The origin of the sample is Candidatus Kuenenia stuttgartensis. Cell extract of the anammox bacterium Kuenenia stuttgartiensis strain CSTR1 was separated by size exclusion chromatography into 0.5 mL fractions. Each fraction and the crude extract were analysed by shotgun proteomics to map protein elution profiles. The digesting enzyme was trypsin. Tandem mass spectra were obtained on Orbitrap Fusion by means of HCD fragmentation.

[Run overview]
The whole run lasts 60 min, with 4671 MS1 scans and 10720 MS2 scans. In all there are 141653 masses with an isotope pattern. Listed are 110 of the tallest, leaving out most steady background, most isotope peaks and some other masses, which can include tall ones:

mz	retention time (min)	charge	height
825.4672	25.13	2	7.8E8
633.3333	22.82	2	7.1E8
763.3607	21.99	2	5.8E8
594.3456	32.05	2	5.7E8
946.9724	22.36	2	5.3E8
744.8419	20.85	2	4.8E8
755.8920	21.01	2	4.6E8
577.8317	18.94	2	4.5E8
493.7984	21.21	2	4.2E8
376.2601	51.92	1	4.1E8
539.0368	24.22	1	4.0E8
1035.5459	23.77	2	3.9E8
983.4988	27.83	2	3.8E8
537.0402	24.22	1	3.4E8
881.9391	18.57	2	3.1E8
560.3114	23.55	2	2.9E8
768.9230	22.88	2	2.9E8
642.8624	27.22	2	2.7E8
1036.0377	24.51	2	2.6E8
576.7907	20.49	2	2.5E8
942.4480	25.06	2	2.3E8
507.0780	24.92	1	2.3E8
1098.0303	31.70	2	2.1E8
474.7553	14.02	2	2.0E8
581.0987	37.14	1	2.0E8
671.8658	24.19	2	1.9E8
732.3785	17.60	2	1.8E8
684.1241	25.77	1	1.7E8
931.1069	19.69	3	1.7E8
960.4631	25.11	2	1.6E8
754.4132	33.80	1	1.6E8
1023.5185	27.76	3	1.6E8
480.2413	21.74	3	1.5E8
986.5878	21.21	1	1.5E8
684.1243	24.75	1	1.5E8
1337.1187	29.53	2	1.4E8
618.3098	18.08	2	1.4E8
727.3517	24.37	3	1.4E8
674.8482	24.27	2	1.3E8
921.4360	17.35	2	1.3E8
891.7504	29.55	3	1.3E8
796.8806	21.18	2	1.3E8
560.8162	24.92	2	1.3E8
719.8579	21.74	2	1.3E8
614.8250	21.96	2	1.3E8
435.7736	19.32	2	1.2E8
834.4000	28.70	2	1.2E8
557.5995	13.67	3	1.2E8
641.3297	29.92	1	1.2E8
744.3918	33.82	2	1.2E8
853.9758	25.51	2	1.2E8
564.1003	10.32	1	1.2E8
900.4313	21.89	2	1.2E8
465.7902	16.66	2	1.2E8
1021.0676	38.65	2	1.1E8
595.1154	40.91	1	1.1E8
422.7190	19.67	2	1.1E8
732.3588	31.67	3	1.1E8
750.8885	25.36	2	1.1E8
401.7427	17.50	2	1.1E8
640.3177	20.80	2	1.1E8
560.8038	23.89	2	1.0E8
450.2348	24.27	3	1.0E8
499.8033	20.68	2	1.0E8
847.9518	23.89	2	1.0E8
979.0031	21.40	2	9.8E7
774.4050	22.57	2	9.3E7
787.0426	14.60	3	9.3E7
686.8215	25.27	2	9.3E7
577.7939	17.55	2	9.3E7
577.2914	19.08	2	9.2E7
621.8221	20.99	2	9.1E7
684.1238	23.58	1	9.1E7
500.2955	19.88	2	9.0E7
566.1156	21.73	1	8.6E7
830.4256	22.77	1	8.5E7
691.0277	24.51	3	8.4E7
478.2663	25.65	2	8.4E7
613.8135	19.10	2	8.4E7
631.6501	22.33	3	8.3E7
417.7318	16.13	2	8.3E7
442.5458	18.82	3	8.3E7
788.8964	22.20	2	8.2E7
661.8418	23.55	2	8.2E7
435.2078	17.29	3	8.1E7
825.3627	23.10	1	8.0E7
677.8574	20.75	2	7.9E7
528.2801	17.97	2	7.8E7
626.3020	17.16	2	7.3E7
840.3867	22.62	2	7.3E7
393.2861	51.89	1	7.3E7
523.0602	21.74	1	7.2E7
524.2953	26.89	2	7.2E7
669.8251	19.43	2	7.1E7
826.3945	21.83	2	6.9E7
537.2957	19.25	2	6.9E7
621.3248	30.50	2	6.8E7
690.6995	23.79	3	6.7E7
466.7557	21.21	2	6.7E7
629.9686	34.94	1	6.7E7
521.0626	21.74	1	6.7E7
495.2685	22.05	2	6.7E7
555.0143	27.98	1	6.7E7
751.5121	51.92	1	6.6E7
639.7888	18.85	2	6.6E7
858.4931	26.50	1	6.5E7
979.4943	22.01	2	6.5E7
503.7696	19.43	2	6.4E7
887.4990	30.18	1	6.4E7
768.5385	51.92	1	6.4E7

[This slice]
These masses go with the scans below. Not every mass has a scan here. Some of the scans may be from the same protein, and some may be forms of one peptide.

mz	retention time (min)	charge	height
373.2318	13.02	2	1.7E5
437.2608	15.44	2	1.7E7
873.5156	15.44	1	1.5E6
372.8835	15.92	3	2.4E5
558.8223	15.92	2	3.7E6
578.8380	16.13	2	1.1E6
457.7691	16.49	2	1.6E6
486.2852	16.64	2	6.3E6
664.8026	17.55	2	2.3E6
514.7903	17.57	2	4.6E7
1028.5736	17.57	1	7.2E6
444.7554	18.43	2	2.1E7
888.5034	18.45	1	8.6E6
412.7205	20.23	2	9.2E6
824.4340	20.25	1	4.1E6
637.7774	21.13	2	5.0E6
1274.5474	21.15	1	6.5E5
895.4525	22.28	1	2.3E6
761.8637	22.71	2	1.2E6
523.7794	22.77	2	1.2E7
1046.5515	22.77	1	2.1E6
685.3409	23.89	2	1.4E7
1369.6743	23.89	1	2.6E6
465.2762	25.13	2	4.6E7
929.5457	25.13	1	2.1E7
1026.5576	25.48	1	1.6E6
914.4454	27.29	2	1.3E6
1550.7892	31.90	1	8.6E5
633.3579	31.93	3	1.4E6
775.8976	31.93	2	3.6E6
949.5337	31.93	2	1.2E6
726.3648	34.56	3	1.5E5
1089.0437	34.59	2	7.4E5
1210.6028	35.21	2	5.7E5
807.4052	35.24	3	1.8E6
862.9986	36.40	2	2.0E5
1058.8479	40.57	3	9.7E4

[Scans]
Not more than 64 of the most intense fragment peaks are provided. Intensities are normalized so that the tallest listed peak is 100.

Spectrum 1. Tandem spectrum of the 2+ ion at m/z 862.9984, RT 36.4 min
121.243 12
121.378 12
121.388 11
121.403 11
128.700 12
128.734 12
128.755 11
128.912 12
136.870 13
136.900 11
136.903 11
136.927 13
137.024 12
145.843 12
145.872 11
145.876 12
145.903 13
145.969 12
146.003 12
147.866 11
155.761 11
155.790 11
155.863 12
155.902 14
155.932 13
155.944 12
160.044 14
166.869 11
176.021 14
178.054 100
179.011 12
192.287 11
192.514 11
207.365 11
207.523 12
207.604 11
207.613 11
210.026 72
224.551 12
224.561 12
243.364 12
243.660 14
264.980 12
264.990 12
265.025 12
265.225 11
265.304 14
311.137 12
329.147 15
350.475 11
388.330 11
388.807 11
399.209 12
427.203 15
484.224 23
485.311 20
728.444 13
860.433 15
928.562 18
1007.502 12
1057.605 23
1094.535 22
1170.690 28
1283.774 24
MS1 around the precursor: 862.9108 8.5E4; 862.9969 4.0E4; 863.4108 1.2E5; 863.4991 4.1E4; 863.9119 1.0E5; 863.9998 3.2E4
Explained peaks: 728.444: y6+, 928.562: y8+ +TV, 1057.605: y9+ +E, 1170.690: y10+ +L, 1283.774: y11+ +L, 329.147: b3+ +EAQ, 311.137: b3-H2O+
Assignment: EAQILLETVNIVLNR, 90%
Source protein: Serine hydroxymethyltransferase (glyA, A0A2C9CE24, Kuenenia stuttgartiensis)

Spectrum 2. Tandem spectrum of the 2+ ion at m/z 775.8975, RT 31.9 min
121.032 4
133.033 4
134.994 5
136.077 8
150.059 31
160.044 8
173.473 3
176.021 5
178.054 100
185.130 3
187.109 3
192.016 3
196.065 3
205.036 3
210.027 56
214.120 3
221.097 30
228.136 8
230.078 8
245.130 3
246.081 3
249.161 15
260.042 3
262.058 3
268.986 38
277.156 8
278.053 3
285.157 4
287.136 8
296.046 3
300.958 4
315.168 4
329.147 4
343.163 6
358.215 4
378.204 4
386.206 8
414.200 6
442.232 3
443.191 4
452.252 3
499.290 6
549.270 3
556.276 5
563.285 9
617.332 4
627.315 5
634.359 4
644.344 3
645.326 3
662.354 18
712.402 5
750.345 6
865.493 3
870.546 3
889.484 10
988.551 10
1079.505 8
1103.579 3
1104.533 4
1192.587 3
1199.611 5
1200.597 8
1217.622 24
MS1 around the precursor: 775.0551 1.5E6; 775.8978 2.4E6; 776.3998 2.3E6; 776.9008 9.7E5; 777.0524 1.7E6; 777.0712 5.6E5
Explained peaks: 150.059: y1+ +M, 221.097: y2+ +A, 277.156: b2+ +YI, 378.204: b3+ +T, 563.285: b5+ +GQ, 662.354: b6+ +V, 889.484: b8+ +IN, 988.551: b9+ +V, 1103.579: b10+ +D, 1217.622: b12+ +GG, 644.344: b6-H2O+, 645.326: b6-NH3+, 1199.611: b12-H2O+, 1200.597: b12-NH3+, 249.161: a2+, 634.359: a6+, 228.136: int GGL, 230.078: int DGG, 285.157: int GQV, 287.136: int TGQ, 329.147: int NVD, 343.163: int DGGL, 386.206: int TGQV, 442.232: int INVD, 136.077: immonium Y
Assignment: YITGQVINVDGGLAM, 99%
Source protein: 3-oxoacyl-[acyl-carrier-protein] reductase (fabG, Q1Q325, Kuenenia stuttgartiensis)

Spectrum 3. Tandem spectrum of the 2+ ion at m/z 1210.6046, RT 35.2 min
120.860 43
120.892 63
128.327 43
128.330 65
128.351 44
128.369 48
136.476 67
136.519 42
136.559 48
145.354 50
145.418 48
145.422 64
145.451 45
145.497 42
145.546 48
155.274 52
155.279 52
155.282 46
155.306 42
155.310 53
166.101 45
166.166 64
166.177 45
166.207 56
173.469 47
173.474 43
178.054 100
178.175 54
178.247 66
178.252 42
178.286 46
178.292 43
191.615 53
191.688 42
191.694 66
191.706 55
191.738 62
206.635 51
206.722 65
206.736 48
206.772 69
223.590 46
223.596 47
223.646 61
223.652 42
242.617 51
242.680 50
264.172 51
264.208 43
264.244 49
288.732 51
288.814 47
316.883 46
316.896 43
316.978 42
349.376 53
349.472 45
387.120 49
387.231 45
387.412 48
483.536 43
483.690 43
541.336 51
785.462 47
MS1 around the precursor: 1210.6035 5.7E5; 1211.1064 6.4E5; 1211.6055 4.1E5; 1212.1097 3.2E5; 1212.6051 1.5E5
Explained peaks: 541.336: b5+, 785.462: b7+ +LM
Assignment: DKLLALMSESDWDDVINTNLK, 60%
Source protein: 3-oxoacyl-[acyl-carrier-protein] reductase (fabG, Q1Q325, Kuenenia stuttgartiensis), if the peptide is right

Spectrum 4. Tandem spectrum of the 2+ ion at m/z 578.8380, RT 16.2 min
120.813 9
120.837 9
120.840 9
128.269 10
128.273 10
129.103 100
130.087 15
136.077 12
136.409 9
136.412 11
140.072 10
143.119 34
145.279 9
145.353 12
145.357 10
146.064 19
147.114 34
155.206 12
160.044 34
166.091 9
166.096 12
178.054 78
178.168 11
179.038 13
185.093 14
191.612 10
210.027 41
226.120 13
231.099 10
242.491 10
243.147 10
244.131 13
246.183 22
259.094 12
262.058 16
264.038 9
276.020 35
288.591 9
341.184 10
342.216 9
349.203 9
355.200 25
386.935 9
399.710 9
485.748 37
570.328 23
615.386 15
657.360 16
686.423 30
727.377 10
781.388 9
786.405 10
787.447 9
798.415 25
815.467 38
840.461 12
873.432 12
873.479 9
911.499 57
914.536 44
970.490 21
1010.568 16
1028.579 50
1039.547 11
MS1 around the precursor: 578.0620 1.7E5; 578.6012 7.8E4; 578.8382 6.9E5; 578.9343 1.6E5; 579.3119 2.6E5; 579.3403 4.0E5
Explained peaks: 147.114: y1+ +K, 246.183: y2+ +V, 615.386: y6+, 686.423: y7+ +A, 815.467: y8+ +E, 914.536: y9+ +V, 1028.579: y10+ +N, 243.147: b2+ +KN, 342.216: b3+ +V, 727.377: b7+, 798.415: b8+ +A, 399.710: b8++, 911.499: b9+ +L, 1010.568: b10+ +V, 129.103: y1-H2O+, 130.087: y1-NH3+, 226.120: b2-NH3+, 781.388: b8-NH3+, 570.328: precursor-NH3++
Assignment: KNVEAANALVK, 99%
Source protein: 3-oxoacyl-[acyl-carrier-protein] reductase (fabG, Q1Q325, Kuenenia stuttgartiensis)

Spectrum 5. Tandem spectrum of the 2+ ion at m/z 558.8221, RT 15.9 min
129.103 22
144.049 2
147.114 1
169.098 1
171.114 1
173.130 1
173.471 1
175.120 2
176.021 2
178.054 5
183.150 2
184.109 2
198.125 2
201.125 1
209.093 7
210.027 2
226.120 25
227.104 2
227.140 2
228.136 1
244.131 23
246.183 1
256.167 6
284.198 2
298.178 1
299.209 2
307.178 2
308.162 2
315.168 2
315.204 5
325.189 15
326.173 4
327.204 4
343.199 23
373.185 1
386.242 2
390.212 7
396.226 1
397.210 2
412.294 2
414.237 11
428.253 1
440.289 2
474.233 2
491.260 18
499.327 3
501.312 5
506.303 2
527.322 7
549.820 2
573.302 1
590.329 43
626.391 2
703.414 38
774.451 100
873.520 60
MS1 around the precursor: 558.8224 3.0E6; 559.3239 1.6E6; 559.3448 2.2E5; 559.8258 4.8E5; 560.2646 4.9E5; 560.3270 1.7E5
Explained peaks: 175.120: y1+ +R, 390.212: y4+ +GGT, 491.260: y5+ +T, 590.329: y6+ +V, 703.414: y7+ +I, 774.451: y8+ +A, 873.520: y9+ +V, 501.312: y10++ +K, 244.131: b2+ +DK, 343.199: b3+ +V, 414.237: b4+ +A, 527.322: b5+ +I, 626.391: b6+ +V, 373.185: y4-NH3+, 474.233: y5-NH3+, 573.302: y6-NH3+, 226.120: b2-H2O+, 227.104: b2-NH3+, 325.189: b3-H2O+, 326.173: b3-NH3+, 396.226: b4-H2O+, 397.210: b4-NH3+, 315.204: a3+, 386.242: a4+, 499.327: a5+, 549.820: precursor-H2O++, 171.114: int VA, 173.130: int VT-CO, 201.125: int VT, 284.198: int VAI, 299.209: int KVA, 315.168: int VTGG, 412.294: int KVAI
Assignment: DKVAIVTGGTR, 99%
Source protein: 3-oxoacyl-[acyl-carrier-protein] reductase (fabG, Q1Q325, Kuenenia stuttgartiensis)

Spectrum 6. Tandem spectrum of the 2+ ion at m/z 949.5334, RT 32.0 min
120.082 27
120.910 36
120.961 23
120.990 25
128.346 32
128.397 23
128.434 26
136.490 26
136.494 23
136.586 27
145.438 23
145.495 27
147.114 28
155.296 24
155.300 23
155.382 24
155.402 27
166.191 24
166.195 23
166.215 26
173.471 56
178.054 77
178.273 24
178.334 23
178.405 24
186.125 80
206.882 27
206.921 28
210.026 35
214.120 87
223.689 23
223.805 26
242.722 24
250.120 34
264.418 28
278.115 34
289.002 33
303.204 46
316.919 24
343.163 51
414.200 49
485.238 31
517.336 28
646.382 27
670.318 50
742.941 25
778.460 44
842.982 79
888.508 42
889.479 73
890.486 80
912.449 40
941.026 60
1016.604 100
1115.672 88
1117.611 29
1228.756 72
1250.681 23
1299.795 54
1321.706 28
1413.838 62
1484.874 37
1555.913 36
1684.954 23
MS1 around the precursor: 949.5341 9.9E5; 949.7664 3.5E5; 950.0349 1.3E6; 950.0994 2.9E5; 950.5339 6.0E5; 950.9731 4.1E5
Explained peaks: 147.114: y1+ +K, 303.204: y3+ +GV, 517.336: y5+ +TL, 646.382: y6+ +E, 888.508: y8+ +EI, 1016.604: y9+ +K, 1115.672: y10+ +V, 1228.756: y11+ +L, 1299.795: y12+ +A, 1413.838: y13+ +N, 1484.874: y14+ +A, 742.941: y14++, 1555.913: y15+ +A, 778.460: y15++, 1684.954: y16+ +E, 842.982: y16++, 214.120: b2+ +NV, 343.163: b3+ +E, 414.200: b4+ +A, 485.238: b5+ +A, 670.318: b7+ +NA, 186.125: a2+, 941.026: precursor-NH3++
Assignment: NVEAANALVKEIETLGVK, 99%
Source protein: 3-oxoacyl-[acyl-carrier-protein] reductase (fabG, Q1Q325, Kuenenia stuttgartiensis)

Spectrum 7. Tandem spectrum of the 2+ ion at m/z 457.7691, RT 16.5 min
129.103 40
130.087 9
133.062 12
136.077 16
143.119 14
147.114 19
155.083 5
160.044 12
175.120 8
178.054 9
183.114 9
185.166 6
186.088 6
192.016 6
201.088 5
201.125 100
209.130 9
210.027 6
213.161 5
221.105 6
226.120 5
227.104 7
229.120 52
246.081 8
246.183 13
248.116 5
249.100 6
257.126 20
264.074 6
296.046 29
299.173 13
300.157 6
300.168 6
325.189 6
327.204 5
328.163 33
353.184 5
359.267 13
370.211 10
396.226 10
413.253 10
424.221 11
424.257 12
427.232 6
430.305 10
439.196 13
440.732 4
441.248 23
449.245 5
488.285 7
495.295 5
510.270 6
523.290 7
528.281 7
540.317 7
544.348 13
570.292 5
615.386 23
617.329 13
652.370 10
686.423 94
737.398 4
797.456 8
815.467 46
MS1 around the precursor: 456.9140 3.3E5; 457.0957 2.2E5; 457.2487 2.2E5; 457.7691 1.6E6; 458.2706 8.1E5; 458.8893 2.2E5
Compared with scan 4, the neutral mass is about 242.14 Da lighter. Recurring here: that scan's y1+, y2+, y6+, y7+ and y8+.
Explained peaks: 147.114: y1+ +K, 246.183: y2+ +V, 359.267: y3+ +L, 430.305: y4+ +A, 544.348: y5+ +N, 615.386: y6+ +A, 686.423: y7+ +A, 815.467: y8+ +E, 229.120: b2+ +VE, 300.157: b3+ +A, 129.103: y1-H2O+, 130.087: y1-NH3+, 797.456: y8-H2O+, 353.184: b4-H2O+, 201.125: a2+, 185.166: int LV-CO, 186.088: int AN, 201.088: int EA, 213.161: int LV, 257.126: int AAN, 299.173: int NAL, 328.163: int AANA, 370.211: int ANAL
Assignment: VEAANALVK, 99%
Source protein: 3-oxoacyl-[acyl-carrier-protein] reductase (fabG, Q1Q325, Kuenenia stuttgartiensis)

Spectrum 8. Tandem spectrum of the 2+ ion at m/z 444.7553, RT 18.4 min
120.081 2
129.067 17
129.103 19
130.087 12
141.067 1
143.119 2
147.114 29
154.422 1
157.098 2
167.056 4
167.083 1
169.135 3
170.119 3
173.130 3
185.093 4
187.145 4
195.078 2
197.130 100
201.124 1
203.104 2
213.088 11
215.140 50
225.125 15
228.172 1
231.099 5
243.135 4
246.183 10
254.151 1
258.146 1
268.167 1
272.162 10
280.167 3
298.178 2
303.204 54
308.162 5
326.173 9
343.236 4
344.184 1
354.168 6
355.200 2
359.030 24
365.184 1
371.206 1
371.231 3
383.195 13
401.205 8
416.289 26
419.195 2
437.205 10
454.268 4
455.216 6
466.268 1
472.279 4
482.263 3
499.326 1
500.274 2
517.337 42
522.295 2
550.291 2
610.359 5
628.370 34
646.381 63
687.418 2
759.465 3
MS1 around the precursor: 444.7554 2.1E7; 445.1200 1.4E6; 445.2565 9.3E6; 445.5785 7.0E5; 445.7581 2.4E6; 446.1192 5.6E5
Against scan 6, the neutral mass is about 1009.56 Da lighter. Recurring here: that scan's y1+, y3+, y5+ and y6+.
Explained peaks: 147.114: y1+ +K, 246.183: y2+ +V, 303.204: y3+ +G, 416.289: y4+ +L, 517.337: y5+ +T, 646.381: y6+ +E, 759.465: y7+ +I, 243.135: b2+ +EI, 129.103: y1-H2O+, 130.087: y1-NH3+, 228.172: y2-H2O+, 499.326: y5-H2O+, 628.370: y6-H2O+, 371.231: y7-H2O++, 225.125: b2-H2O+, 354.168: b3-H2O+, 455.216: b4-H2O+, 215.140: a2+, 344.184: a3+, 157.098: int GV, 203.104: int ET-CO, 213.088: int ET-H2O, 231.099: int ET, 254.151: int TLG-H2O, 272.162: int TLG, 401.205: int ETLG
Assignment: EIETLGVK, 99%
Source protein: 3-oxoacyl-[acyl-carrier-protein] reductase (fabG, Q1Q325, Kuenenia stuttgartiensis)

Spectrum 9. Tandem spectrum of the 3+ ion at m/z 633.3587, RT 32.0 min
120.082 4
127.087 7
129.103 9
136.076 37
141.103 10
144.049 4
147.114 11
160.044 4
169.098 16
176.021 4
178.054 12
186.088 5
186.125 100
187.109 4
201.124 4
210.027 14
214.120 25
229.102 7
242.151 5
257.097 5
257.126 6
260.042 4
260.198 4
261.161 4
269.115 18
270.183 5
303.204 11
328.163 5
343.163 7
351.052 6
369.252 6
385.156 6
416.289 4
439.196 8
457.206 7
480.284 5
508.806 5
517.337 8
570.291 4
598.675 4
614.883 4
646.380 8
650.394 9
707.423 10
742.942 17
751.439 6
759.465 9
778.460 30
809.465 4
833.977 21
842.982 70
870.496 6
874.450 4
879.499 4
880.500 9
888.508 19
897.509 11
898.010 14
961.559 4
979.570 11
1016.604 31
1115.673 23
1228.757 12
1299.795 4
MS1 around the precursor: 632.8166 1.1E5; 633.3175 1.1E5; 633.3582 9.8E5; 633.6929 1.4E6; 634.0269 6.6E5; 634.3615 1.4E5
Same neutral mass as scan 6, at another charge and at about the same time. The peaks in common include that scan's y8+, y9+, y10+, y11+, y12+, y14++, y15++ and y16++.
Explained peaks: 147.114: y1+ +K, 303.204: y3+ +GV, 416.289: y4+ +L, 517.337: y5+ +T, 646.380: y6+ +E, 759.465: y7+ +I, 888.508: y8+ +E, 1016.604: y9+ +K, 508.806: y9++, 1115.673: y10+ +V, 1228.757: y11+ +L, 614.883: y11++, 1299.795: y12+ +A, 707.423: y13++ +N, 742.942: y14++ +A, 778.460: y15++ +A, 842.982: y16++ +E, 214.120: b2+ +NV, 343.163: b3+ +E, 129.103: y1-H2O+, 870.496: y8-H2O+, 833.977: y16-H2O++, 186.125: a2+, 186.088: int AN, 257.126: int AAN, 270.183: int LGV, 328.163: int AANA
Assignment: NVEAANALVKEIETLGVK, 99%
Source protein: 3-oxoacyl-[acyl-carrier-protein] reductase (fabG, Q1Q325, Kuenenia stuttgartiensis)

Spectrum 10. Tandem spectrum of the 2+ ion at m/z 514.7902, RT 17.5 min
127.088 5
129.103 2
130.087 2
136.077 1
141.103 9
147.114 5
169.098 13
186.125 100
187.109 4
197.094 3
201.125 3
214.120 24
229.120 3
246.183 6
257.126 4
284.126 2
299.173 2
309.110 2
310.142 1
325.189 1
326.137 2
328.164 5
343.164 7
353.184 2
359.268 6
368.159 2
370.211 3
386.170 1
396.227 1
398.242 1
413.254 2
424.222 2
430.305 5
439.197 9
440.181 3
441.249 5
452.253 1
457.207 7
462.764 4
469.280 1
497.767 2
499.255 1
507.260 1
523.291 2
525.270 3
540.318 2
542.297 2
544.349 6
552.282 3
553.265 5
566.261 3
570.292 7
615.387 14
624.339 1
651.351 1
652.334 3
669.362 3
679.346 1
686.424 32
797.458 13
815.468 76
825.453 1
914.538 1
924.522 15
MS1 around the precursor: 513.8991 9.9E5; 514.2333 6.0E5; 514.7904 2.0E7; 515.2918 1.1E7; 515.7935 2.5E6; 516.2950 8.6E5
Compared with scan 7, the neutral mass is about 114.04 Da heavier. Shared peaks include that scan's y1+, y2+, y3+, y4+, y5+, y6+, y7+ and y8+. Moved by the same mass: that scan's b2+ to 343.164 (b3+ here).
Explained peaks: 147.114: y1+ +K, 246.183: y2+ +V, 359.268: y3+ +L, 430.305: y4+ +A, 544.349: y5+ +N, 615.387: y6+ +A, 686.424: y7+ +A, 815.468: y8+ +E, 914.538: y9+ +V, 214.120: b2+ +NV, 343.164: b3+ +E, 129.103: y1-H2O+, 130.087: y1-NH3+, 797.458: y8-H2O+, 197.094: b2-NH3+, 326.137: b3-NH3+, 186.125: a2+, 201.125: int VE-CO, 229.120: int VE, 257.126: int AAN, 299.173: int NAL, 328.164: int AANA, 370.211: int ANAL, 386.170: int EAAN, 398.242: int NALV
Assignment: NVEAANALVK, 99%
Source protein: 3-oxoacyl-[acyl-carrier-protein] reductase (fabG, Q1Q325, Kuenenia stuttgartiensis)

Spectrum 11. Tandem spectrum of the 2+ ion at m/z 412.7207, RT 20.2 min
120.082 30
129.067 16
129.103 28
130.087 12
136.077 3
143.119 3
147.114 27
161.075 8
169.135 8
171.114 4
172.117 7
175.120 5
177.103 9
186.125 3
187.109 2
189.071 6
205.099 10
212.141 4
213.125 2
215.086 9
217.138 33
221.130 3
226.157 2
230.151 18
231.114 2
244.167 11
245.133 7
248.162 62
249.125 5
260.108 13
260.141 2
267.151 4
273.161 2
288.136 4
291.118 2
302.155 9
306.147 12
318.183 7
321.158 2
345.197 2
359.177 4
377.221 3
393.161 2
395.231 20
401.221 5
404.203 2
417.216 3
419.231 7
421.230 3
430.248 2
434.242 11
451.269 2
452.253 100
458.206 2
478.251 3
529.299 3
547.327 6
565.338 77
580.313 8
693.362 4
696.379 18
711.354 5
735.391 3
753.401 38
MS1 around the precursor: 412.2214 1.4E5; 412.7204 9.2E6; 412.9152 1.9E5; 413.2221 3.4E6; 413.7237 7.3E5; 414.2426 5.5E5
Explained peaks: 147.114: y1+ +K, 248.162: y2+ +T, 395.231: y3+ +F, 452.253: y4+ +G, 565.338: y5+ +I, 696.379: y6+ +M, 753.401: y7+ +G, 129.067: b2+ +AG, 260.108: b3+ +M, 129.103: y1-H2O+, 130.087: y1-NH3+, 230.151: y2-H2O+, 377.221: y3-H2O+, 434.242: y4-H2O+, 547.327: y5-H2O+, 735.391: y7-H2O+, 143.119: int IG-CO, 161.075: int GM-CO, 171.114: int IG, 177.103: int GF-CO, 189.071: int GM, 205.099: int GF, 217.138: int MI-CO, 221.130: int FT-CO, 231.114: int FT-H2O, 245.133: int MI, 249.125: int FT, 288.136: int GFT-H2O, 302.155: int GMI, 306.147: int GFT, 318.183: int IGF, 359.177: int GMIG, 419.231: int IGFT, 120.082: immonium F
Assignment: AGMIGFTK, 99%
Source protein: 3-oxoacyl-[acyl-carrier-protein] reductase (fabG, Q1Q325, Kuenenia stuttgartiensis)

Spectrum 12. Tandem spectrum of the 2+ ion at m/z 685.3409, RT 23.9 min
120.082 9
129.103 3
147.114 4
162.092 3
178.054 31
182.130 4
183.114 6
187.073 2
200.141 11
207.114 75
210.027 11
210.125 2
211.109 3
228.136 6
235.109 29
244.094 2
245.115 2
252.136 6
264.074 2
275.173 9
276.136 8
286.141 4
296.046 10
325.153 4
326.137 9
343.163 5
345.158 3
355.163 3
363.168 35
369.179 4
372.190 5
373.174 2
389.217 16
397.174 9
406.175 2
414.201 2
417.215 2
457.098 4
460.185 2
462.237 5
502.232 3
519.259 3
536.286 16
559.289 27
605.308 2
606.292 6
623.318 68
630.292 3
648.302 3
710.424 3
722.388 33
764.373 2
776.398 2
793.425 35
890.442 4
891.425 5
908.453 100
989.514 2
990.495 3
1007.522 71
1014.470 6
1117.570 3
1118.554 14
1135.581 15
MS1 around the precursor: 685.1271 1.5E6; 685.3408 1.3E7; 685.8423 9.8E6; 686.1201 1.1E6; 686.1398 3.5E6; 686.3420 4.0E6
Explained peaks: 147.114: y1+ +K, 275.173: y3+ +GA, 389.217: y4+ +N, 536.286: y5+ +F, 623.318: y6+ +S, 722.388: y7+ +V, 793.425: y8+ +A, 908.453: y9+ +D, 1007.522: y10+ +V, 1135.581: y11+ +Q, 235.109: b2+ +SF, 363.168: b3+ +Q, 462.237: b4+ +V, 648.302: b6+ +DA, 129.103: y1-H2O+, 200.141: y2-H2O+, 372.190: y4-NH3+, 519.259: y5-NH3+, 605.308: y6-H2O+, 606.292: y6-NH3+, 776.398: y8-NH3+, 890.442: y9-H2O+, 891.425: y9-NH3+, 989.514: y10-H2O+, 990.495: y10-NH3+, 1117.570: y11-H2O+, 1118.554: y11-NH3+, 559.289: y11-H2O++, 345.158: b3-H2O+, 630.292: b6-H2O+, 207.114: a2+, 187.073: int DA, 228.136: int QV, 276.136: int FQ, 286.141: int VDA, 343.163: int QVD, 373.174: int DAVS, 406.175: int SFNG, 414.201: int QVDA, 120.082: immonium F
Assignment: SFQVDAVSFNGAK, 99%
Source protein: 3-oxoacyl-[acyl-carrier-protein] reductase (fabG, Q1Q325, Kuenenia stuttgartiensis)

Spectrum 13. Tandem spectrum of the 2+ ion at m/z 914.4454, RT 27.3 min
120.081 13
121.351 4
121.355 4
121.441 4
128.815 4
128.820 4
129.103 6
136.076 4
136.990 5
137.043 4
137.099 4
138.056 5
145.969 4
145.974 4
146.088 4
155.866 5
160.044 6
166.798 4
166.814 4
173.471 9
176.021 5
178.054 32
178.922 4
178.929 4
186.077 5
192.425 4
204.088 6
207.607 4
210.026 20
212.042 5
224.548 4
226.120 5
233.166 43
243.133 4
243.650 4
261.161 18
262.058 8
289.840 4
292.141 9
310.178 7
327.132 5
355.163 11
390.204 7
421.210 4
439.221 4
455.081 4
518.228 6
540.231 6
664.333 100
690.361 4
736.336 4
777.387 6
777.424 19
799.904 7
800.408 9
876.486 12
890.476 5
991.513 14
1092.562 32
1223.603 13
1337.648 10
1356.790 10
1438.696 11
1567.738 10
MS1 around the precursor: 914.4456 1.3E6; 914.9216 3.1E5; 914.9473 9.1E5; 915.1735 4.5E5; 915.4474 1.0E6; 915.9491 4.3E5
Explained peaks: 310.178: y2+ +YK, 439.221: y3+ +E, 664.333: y5+ +PQ, 777.424: y6+ +L, 876.486: y7+ +V, 991.513: y8+ +D, 1092.562: y9+ +T, 1223.603: y10+ +M, 1337.648: y11+ +N, 1438.696: y12+ +T, 1567.738: y13+ +E, 261.161: b2+ +FI, 390.204: b3+ +E, 736.336: b6+ +TNM, 129.103: y1-H2O+, 421.210: y3-H2O+, 233.166: a2+, 226.120: int PQ, 243.133: int IE, 355.163: int PQE, 518.228: int PQEY, 120.081: immonium F, 136.076: immonium Y
Assignment: FIETNMTDVLPQEYK, 99%
Source protein: 3-oxoacyl-[acyl-carrier-protein] reductase (fabG, Q1Q325, Kuenenia stuttgartiensis)

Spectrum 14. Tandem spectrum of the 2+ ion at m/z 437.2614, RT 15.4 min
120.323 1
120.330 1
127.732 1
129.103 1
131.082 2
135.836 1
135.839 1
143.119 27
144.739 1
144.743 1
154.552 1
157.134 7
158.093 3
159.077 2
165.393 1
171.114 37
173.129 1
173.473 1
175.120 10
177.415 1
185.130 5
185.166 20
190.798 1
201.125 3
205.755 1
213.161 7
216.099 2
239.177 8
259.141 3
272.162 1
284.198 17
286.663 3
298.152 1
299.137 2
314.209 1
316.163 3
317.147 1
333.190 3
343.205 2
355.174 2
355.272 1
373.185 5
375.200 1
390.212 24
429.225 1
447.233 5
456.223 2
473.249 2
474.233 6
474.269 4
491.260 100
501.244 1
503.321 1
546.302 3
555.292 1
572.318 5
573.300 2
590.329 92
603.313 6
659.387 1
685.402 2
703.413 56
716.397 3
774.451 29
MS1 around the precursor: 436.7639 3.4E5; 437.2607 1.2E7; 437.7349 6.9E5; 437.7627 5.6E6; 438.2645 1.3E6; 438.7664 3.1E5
Relative to scan 5, this peptide measures about 243.12 Da lighter. The peaks in common include scan 5's y1+, y4+, y5+, y6+, y7+ and y8+. Moved by the same mass: that scan's b4+ to 171.114 (b2+ here), b5+ to 284.198 (b3+ here).
Explained peaks: 175.120: y1+ +R, 333.190: y3+ +GT, 390.212: y4+ +G, 491.260: y5+ +T, 590.329: y6+ +V, 703.413: y7+ +I, 774.451: y8+ +A, 171.114: b2+ +VA, 284.198: b3+ +I, 158.093: y1-NH3+, 259.141: y2-NH3+, 316.163: y3-NH3+, 373.185: y4-NH3+, 473.249: y5-H2O+, 474.233: y5-NH3+, 572.318: y6-H2O+, 573.300: y6-NH3+, 286.663: y6-H2O++, 685.402: y7-H2O+, 343.205: y7-H2O++, 143.119: a2+, 131.082: int TG-CO, 157.134: int AI-CO, 159.077: int TG, 173.129: int VT-CO, 185.130: int AI, 185.166: int IV-CO, 201.125: int VT, 213.161: int IV, 216.099: int TGG, 314.209: int IVT, 317.147: int TGGT
Assignment: VAIVTGGTR, 99%
Source protein: 3-oxoacyl-[acyl-carrier-protein] reductase (fabG, Q1Q325, Kuenenia stuttgartiensis)

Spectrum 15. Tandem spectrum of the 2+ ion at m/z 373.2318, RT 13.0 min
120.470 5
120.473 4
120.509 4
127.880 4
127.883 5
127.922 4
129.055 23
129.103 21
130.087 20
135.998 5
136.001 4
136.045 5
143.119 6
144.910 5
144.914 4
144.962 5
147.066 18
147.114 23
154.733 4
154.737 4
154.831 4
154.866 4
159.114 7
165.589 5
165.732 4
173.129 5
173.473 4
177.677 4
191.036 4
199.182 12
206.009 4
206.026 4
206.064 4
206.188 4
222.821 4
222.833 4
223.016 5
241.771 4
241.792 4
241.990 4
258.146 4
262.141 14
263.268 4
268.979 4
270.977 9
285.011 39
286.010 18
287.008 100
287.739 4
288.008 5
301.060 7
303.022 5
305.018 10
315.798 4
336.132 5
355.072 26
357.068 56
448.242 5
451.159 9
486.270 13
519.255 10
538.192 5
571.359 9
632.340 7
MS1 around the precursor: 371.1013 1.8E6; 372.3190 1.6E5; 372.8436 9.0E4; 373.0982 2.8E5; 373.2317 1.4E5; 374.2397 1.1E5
Explained peaks: none made
Assignment: unknown

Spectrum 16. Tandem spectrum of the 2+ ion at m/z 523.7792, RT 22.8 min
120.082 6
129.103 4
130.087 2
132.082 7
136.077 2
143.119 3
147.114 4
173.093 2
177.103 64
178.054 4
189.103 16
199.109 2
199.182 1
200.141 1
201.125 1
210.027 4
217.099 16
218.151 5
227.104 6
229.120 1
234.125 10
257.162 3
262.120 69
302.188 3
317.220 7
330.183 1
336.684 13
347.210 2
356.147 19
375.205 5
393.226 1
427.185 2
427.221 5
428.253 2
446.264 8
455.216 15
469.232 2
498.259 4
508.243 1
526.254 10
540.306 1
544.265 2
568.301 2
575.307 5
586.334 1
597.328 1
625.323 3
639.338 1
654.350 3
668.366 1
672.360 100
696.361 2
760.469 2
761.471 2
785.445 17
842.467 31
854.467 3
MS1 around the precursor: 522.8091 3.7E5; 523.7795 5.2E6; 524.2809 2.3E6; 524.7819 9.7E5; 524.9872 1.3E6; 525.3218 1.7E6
Explained peaks: 147.114: y1+ +K, 218.151: y2+ +A, 317.220: y3+ +V, 446.264: y4+ +E, 575.307: y5+ +E, 672.360: y6+ +P, 336.684: y6++, 785.445: y7+ +L, 393.226: y7++, 842.467: y8+ +G, 262.120: b2+ +[Carbamidomethyl]-FG, 375.205: b3+ +L, 129.103: y1-H2O+, 130.087: y1-NH3+, 200.141: y2-H2O+, 201.125: y2-NH3+, 428.253: y4-H2O+, 654.350: y6-H2O+, 177.103: a1+, 234.125: a2+, 347.210: a3+, 199.109: int PE-CO, 227.104: int PE, 229.120: int EV, 356.147: int PEE, 455.216: int PEEV, 469.232: int LPEE, 526.254: int PEEVA, 120.082: immonium F
Assignment: [Carbamidomethyl]-FGLPEEVAK, 85%
Source protein: 3-oxoacyl-[acyl-carrier-protein] reductase (fabG, Q1Q325, Kuenenia stuttgartiensis)

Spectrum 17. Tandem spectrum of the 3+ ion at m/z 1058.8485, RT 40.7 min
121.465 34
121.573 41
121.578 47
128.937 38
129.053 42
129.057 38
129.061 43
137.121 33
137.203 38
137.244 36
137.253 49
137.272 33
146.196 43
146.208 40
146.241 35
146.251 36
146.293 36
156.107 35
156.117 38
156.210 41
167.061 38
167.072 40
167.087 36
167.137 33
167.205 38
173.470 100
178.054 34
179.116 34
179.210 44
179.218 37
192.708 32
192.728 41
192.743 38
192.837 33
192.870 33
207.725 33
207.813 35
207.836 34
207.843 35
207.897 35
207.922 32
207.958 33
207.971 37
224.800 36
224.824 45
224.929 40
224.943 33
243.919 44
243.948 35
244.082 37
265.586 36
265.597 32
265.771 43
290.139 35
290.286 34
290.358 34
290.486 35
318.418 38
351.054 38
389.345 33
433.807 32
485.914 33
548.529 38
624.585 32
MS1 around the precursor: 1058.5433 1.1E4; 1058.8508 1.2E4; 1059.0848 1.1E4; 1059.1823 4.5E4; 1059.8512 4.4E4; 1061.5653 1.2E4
Explained peaks: none made
Assignment: no confident match

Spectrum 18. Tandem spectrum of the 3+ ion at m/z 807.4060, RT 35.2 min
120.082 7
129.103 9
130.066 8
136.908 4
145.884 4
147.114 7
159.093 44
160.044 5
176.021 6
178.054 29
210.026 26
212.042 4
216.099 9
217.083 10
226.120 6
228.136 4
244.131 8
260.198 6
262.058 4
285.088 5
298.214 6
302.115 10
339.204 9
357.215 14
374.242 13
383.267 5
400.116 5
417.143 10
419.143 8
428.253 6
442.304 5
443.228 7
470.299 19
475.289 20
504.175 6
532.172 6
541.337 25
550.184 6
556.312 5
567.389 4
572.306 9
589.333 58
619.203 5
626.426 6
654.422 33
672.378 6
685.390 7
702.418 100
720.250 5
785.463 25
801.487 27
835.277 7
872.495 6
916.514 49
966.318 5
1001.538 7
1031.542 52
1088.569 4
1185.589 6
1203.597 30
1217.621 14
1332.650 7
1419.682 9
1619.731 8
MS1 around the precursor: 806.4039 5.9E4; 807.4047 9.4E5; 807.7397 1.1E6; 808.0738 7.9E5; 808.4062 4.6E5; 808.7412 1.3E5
Explained peaks: 147.114: y1+ +K, 260.198: y2+ +L, 374.242: y3+ +N, 475.289: y4+ +T, 589.333: y5+ +N, 702.418: y6+ +I, 801.487: y7+ +V, 916.514: y8+ +D, 1031.542: y9+ +D, 1217.621: y10+ +W, 1332.650: y11+ +D, 1419.682: y12+ +S, 244.131: b2+ +DK, 357.215: b3+ +L, 470.299: b4+ +L, 541.337: b5+ +A, 654.422: b6+ +L, 785.463: b7+ +M, 872.495: b8+ +S, 1001.538: b9+ +E, 1088.569: b10+ +S, 1203.597: b11+ +D, 1619.731: b14+ +WDD, 129.103: y1-H2O+, 572.306: y5-NH3+, 685.390: y6-NH3+, 226.120: b2-H2O+, 339.204: b3-H2O+, 1185.589: b11-H2O+, 442.304: a4+, 626.426: a6+, 216.099: int NT, 217.083: int SE, 228.136: int IN, 298.214: int LLA, 302.115: int DW, 417.143: int DWD, 419.143: int SESD, 428.253: int VINT, 443.228: int INTN, 504.175: int SDWD, 532.172: int DWDD, 159.093: immonium W
Assignment: DKLLALMSESDWDDVINTNLK, 99%
Source protein: 3-oxoacyl-[acyl-carrier-protein] reductase (fabG, Q1Q325, Kuenenia stuttgartiensis)

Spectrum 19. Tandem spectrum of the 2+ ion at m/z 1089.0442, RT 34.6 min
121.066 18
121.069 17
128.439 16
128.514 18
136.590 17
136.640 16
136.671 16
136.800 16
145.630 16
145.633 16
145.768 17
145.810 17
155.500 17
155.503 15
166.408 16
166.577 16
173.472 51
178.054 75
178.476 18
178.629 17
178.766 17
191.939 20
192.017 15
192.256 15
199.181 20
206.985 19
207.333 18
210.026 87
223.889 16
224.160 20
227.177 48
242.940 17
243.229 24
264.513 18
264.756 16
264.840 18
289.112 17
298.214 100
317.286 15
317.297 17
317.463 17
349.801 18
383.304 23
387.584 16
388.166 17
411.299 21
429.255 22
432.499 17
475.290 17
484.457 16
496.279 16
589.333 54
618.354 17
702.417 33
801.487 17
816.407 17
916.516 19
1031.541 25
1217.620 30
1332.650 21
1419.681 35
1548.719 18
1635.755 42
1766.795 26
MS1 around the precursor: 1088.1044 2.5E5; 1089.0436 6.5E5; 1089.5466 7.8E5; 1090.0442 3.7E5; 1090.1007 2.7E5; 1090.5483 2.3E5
Against scan 18, the neutral mass is about 243.12 Da lighter. Shared peaks include scan 18's y5+, y6+, y7+, y8+, y9+, y10+, y11+ and y12+. Moved by the same mass: scan 18's b4+ to 227.177 (b2+ here), b5+ to 298.214 (b3+ here), b6+ to 411.299 (b4+ here).
Explained peaks: 475.290: y4+, 589.333: y5+ +N, 702.417: y6+ +I, 801.487: y7+ +V, 916.516: y8+ +D, 1031.541: y9+ +D, 1217.620: y10+ +W, 1332.650: y11+ +D, 1419.681: y12+ +S, 1548.719: y13+ +E, 1635.755: y14+ +S, 1766.795: y15+ +M, 227.177: b2+ +LL, 298.214: b3+ +A, 411.299: b4+ +L, 199.181: a2+, 383.304: a4+, 429.255: int LALM
Assignment: LLALMSESDWDDVINTNLK, 99%
Source protein: 3-oxoacyl-[acyl-carrier-protein] reductase (fabG, Q1Q325, Kuenenia stuttgartiensis)

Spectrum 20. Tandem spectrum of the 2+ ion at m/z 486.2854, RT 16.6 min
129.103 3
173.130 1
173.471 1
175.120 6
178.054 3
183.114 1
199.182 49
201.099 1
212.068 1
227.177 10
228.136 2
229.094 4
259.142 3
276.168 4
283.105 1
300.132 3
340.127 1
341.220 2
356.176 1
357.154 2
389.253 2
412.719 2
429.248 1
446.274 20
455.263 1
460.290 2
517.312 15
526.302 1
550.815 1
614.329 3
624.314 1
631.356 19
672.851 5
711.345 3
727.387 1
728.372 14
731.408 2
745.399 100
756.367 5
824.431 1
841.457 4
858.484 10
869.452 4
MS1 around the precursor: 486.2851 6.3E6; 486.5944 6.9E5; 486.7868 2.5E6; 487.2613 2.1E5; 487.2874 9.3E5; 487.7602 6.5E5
Explained peaks: 175.120: y1+ +R, 276.168: y2+ +T, 389.253: y3+ +I, 446.274: y4+ +G, 517.312: y5+ +A, 631.356: y6+ +N, 745.399: y7+ +N, 858.484: y8+ +I, 227.177: b2+ +LI, 341.220: b3+ +N, 455.263: b4+ +N, 526.302: b5+ +A, 259.142: y2-NH3+, 429.248: y4-NH3+, 614.329: y6-NH3+, 727.387: y7-H2O+, 728.372: y7-NH3+, 841.457: y8-NH3+, 199.182: a2+, 201.099: int NN-CO, 228.136: int IN, 229.094: int NN, 300.132: int NNA, 357.154: int NNAG
Assignment: LINNAGITR, 99%
Source protein: 3-oxoacyl-[acyl-carrier-protein] reductase (fabG, Q1Q325, Kuenenia stuttgartiensis)

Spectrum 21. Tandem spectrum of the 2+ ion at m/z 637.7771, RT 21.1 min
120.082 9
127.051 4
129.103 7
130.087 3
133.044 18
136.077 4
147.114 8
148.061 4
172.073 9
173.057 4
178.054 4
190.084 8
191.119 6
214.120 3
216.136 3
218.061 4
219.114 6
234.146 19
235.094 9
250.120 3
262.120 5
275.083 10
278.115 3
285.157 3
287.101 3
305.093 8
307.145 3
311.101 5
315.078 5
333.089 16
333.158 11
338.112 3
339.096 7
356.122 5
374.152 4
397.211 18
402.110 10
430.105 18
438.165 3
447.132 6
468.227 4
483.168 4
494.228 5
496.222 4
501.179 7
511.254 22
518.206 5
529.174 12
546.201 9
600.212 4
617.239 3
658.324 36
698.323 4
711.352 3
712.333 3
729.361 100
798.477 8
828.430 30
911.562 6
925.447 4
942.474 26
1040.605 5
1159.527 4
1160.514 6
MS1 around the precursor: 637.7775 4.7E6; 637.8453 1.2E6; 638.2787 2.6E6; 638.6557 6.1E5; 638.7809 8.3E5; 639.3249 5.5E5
Explained peaks: 147.114: y1+ +K, 234.146: y2+ +S, 397.211: y3+ +Y, 511.254: y4+ +N, 658.324: y5+ +F, 729.361: y6+ +A, 828.430: y7+ +V, 942.474: y8+ +N, 1159.527: y10+ +GC[Carbamidomethyl], 173.057: b2+ +N[Deamidated]G, 333.089: b3+ +C[Carbamidomethyl], 447.132: b4+ +N, 546.201: b5+ +V, 617.239: b6+ +A, 129.103: y1-H2O+, 130.087: y1-NH3+, 216.136: y2-H2O+, 494.228: y4-NH3+, 711.352: y6-H2O+, 712.333: y6-NH3+, 925.447: y8-NH3+, 315.078: b3-H2O+, 430.105: b4-NH3+, 529.174: b5-NH3+, 600.212: b6-NH3+, 305.093: a3+, 518.206: a5+, 191.119: int AF-CO, 214.120: int NV, 218.061: int GC[Carbamidomethyl], 219.114: int AF, 250.120: int NY-CO, 262.120: int FN, 275.083: int C[Carbamidomethyl]N, 278.115: int NY, 285.157: int NVA, 333.158: int AFN, 374.152: int C[Carbamidomethyl]NV, 496.222: int AFNY, 120.082: immonium F, 133.044: immonium C(cam), 136.077: immonium Y
Assignment: N[Deamidated]GC[Carbamidomethyl]NVAFNYSK, 98%
Source protein: 3-oxoacyl-[acyl-carrier-protein] reductase (fabG, Q1Q325, Kuenenia stuttgartiensis)

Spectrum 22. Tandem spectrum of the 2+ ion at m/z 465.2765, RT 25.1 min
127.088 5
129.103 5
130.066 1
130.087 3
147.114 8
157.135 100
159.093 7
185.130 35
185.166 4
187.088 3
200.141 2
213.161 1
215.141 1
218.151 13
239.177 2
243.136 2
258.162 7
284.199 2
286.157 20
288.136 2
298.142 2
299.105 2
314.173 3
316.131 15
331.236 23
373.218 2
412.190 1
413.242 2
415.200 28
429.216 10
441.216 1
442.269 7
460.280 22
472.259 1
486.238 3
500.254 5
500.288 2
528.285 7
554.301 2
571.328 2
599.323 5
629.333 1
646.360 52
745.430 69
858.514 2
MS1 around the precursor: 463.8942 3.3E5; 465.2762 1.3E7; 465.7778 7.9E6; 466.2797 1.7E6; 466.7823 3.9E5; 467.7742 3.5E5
Explained peaks: 147.114: y1+ +K, 218.151: y2+ +A, 331.236: y3+ +L, 460.280: y4+ +E, 646.360: y5+ +W, 745.430: y6+ +V, 373.218: y6++, 858.514: y7+ +I, 185.130: b2+ +AI, 284.199: b3+ +V, 599.323: b5+ +WE, 129.103: y1-H2O+, 130.087: y1-NH3+, 200.141: y2-H2O+, 442.269: y4-H2O+, 629.333: y5-NH3+, 157.135: a2+, 571.328: a5+, 185.166: int IV-CO, 213.161: int IV, 215.141: int EL-CO, 243.136: int EL, 258.162: int VW-CO, 286.157: int VW, 288.136: int WE-CO, 314.173: int ELA, 316.131: int WE, 415.200: int VWE, 429.216: int WEL, 500.254: int WELA, 528.285: int IVWE, 159.093: immonium W
Assignment: AIVWELAK, 99%
Source protein: 3-oxoacyl-[acyl-carrier-protein] reductase (fabG, Q1Q325, Kuenenia stuttgartiensis)

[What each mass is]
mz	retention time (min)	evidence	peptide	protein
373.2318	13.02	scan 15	unlabelled	-
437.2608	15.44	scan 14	VAIVTGGTR	fabG
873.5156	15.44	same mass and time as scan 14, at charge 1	VAIVTGGTR	fabG
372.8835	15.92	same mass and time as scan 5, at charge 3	DKVAIVTGGTR	fabG
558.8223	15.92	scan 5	DKVAIVTGGTR	fabG
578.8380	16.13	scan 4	KNVEAANALVK	fabG
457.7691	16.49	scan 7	VEAANALVK	fabG
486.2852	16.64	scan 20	LINNAGITR	fabG
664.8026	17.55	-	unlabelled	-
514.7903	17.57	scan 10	NVEAANALVK	fabG
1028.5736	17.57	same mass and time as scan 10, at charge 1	NVEAANALVK	fabG
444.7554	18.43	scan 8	EIETLGVK	fabG
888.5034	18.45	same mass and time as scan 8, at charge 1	EIETLGVK	fabG
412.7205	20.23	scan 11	AGMIGFTK	fabG
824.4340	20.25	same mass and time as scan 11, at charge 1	AGMIGFTK	fabG
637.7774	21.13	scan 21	N[Deamidated]GC[Carbamidomethyl]NVAFNYSK	fabG
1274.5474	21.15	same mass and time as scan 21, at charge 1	N[Deamidated]GC[Carbamidomethyl]NVAFNYSK	fabG
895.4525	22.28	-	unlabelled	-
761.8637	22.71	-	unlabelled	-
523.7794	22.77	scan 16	[Carbamidomethyl]-FGLPEEVAK	fabG
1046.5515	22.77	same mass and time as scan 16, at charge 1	[Carbamidomethyl]-FGLPEEVAK	fabG
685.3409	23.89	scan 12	SFQVDAVSFNGAK	fabG
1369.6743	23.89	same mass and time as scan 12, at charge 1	SFQVDAVSFNGAK	fabG
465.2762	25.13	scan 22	AIVWELAK	fabG
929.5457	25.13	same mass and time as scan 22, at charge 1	AIVWELAK	fabG
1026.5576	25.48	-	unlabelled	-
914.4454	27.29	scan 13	FIETNMTDVLPQEYK	fabG
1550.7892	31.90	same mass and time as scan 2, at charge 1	YITGQVINVDGGLAM	fabG
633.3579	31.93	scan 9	NVEAANALVKEIETLGVK	fabG
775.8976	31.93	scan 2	YITGQVINVDGGLAM	fabG
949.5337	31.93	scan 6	NVEAANALVKEIETLGVK	fabG
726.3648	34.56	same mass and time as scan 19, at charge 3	LLALMSESDWDDVINTNLK	fabG
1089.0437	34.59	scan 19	LLALMSESDWDDVINTNLK	fabG
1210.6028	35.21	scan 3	DKLLALMSESDWDDVINTNLK (uncertain)	fabG, if the peptide is right
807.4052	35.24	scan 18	DKLLALMSESDWDDVINTNLK	fabG
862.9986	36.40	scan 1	EAQILLETVNIVLNR	glyA
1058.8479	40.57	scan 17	unlabelled	-

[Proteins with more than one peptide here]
- Scans 2, 4, 5, 6, 7, 8, 9, 10, 11, 12, 13, 14, 16, 18, 19, 20, 21 and 22: 17 peptides of 3-oxoacyl-[acyl-carrier-protein] reductase (fabG, Q1Q325, Kuenenia stuttgartiensis). These scans cover residues 5-15, 20-56, 59-71, 87-116, 160-167, 187-201, 213-221 and 233-247 of its 247 residues. Scan 3 may belong here too.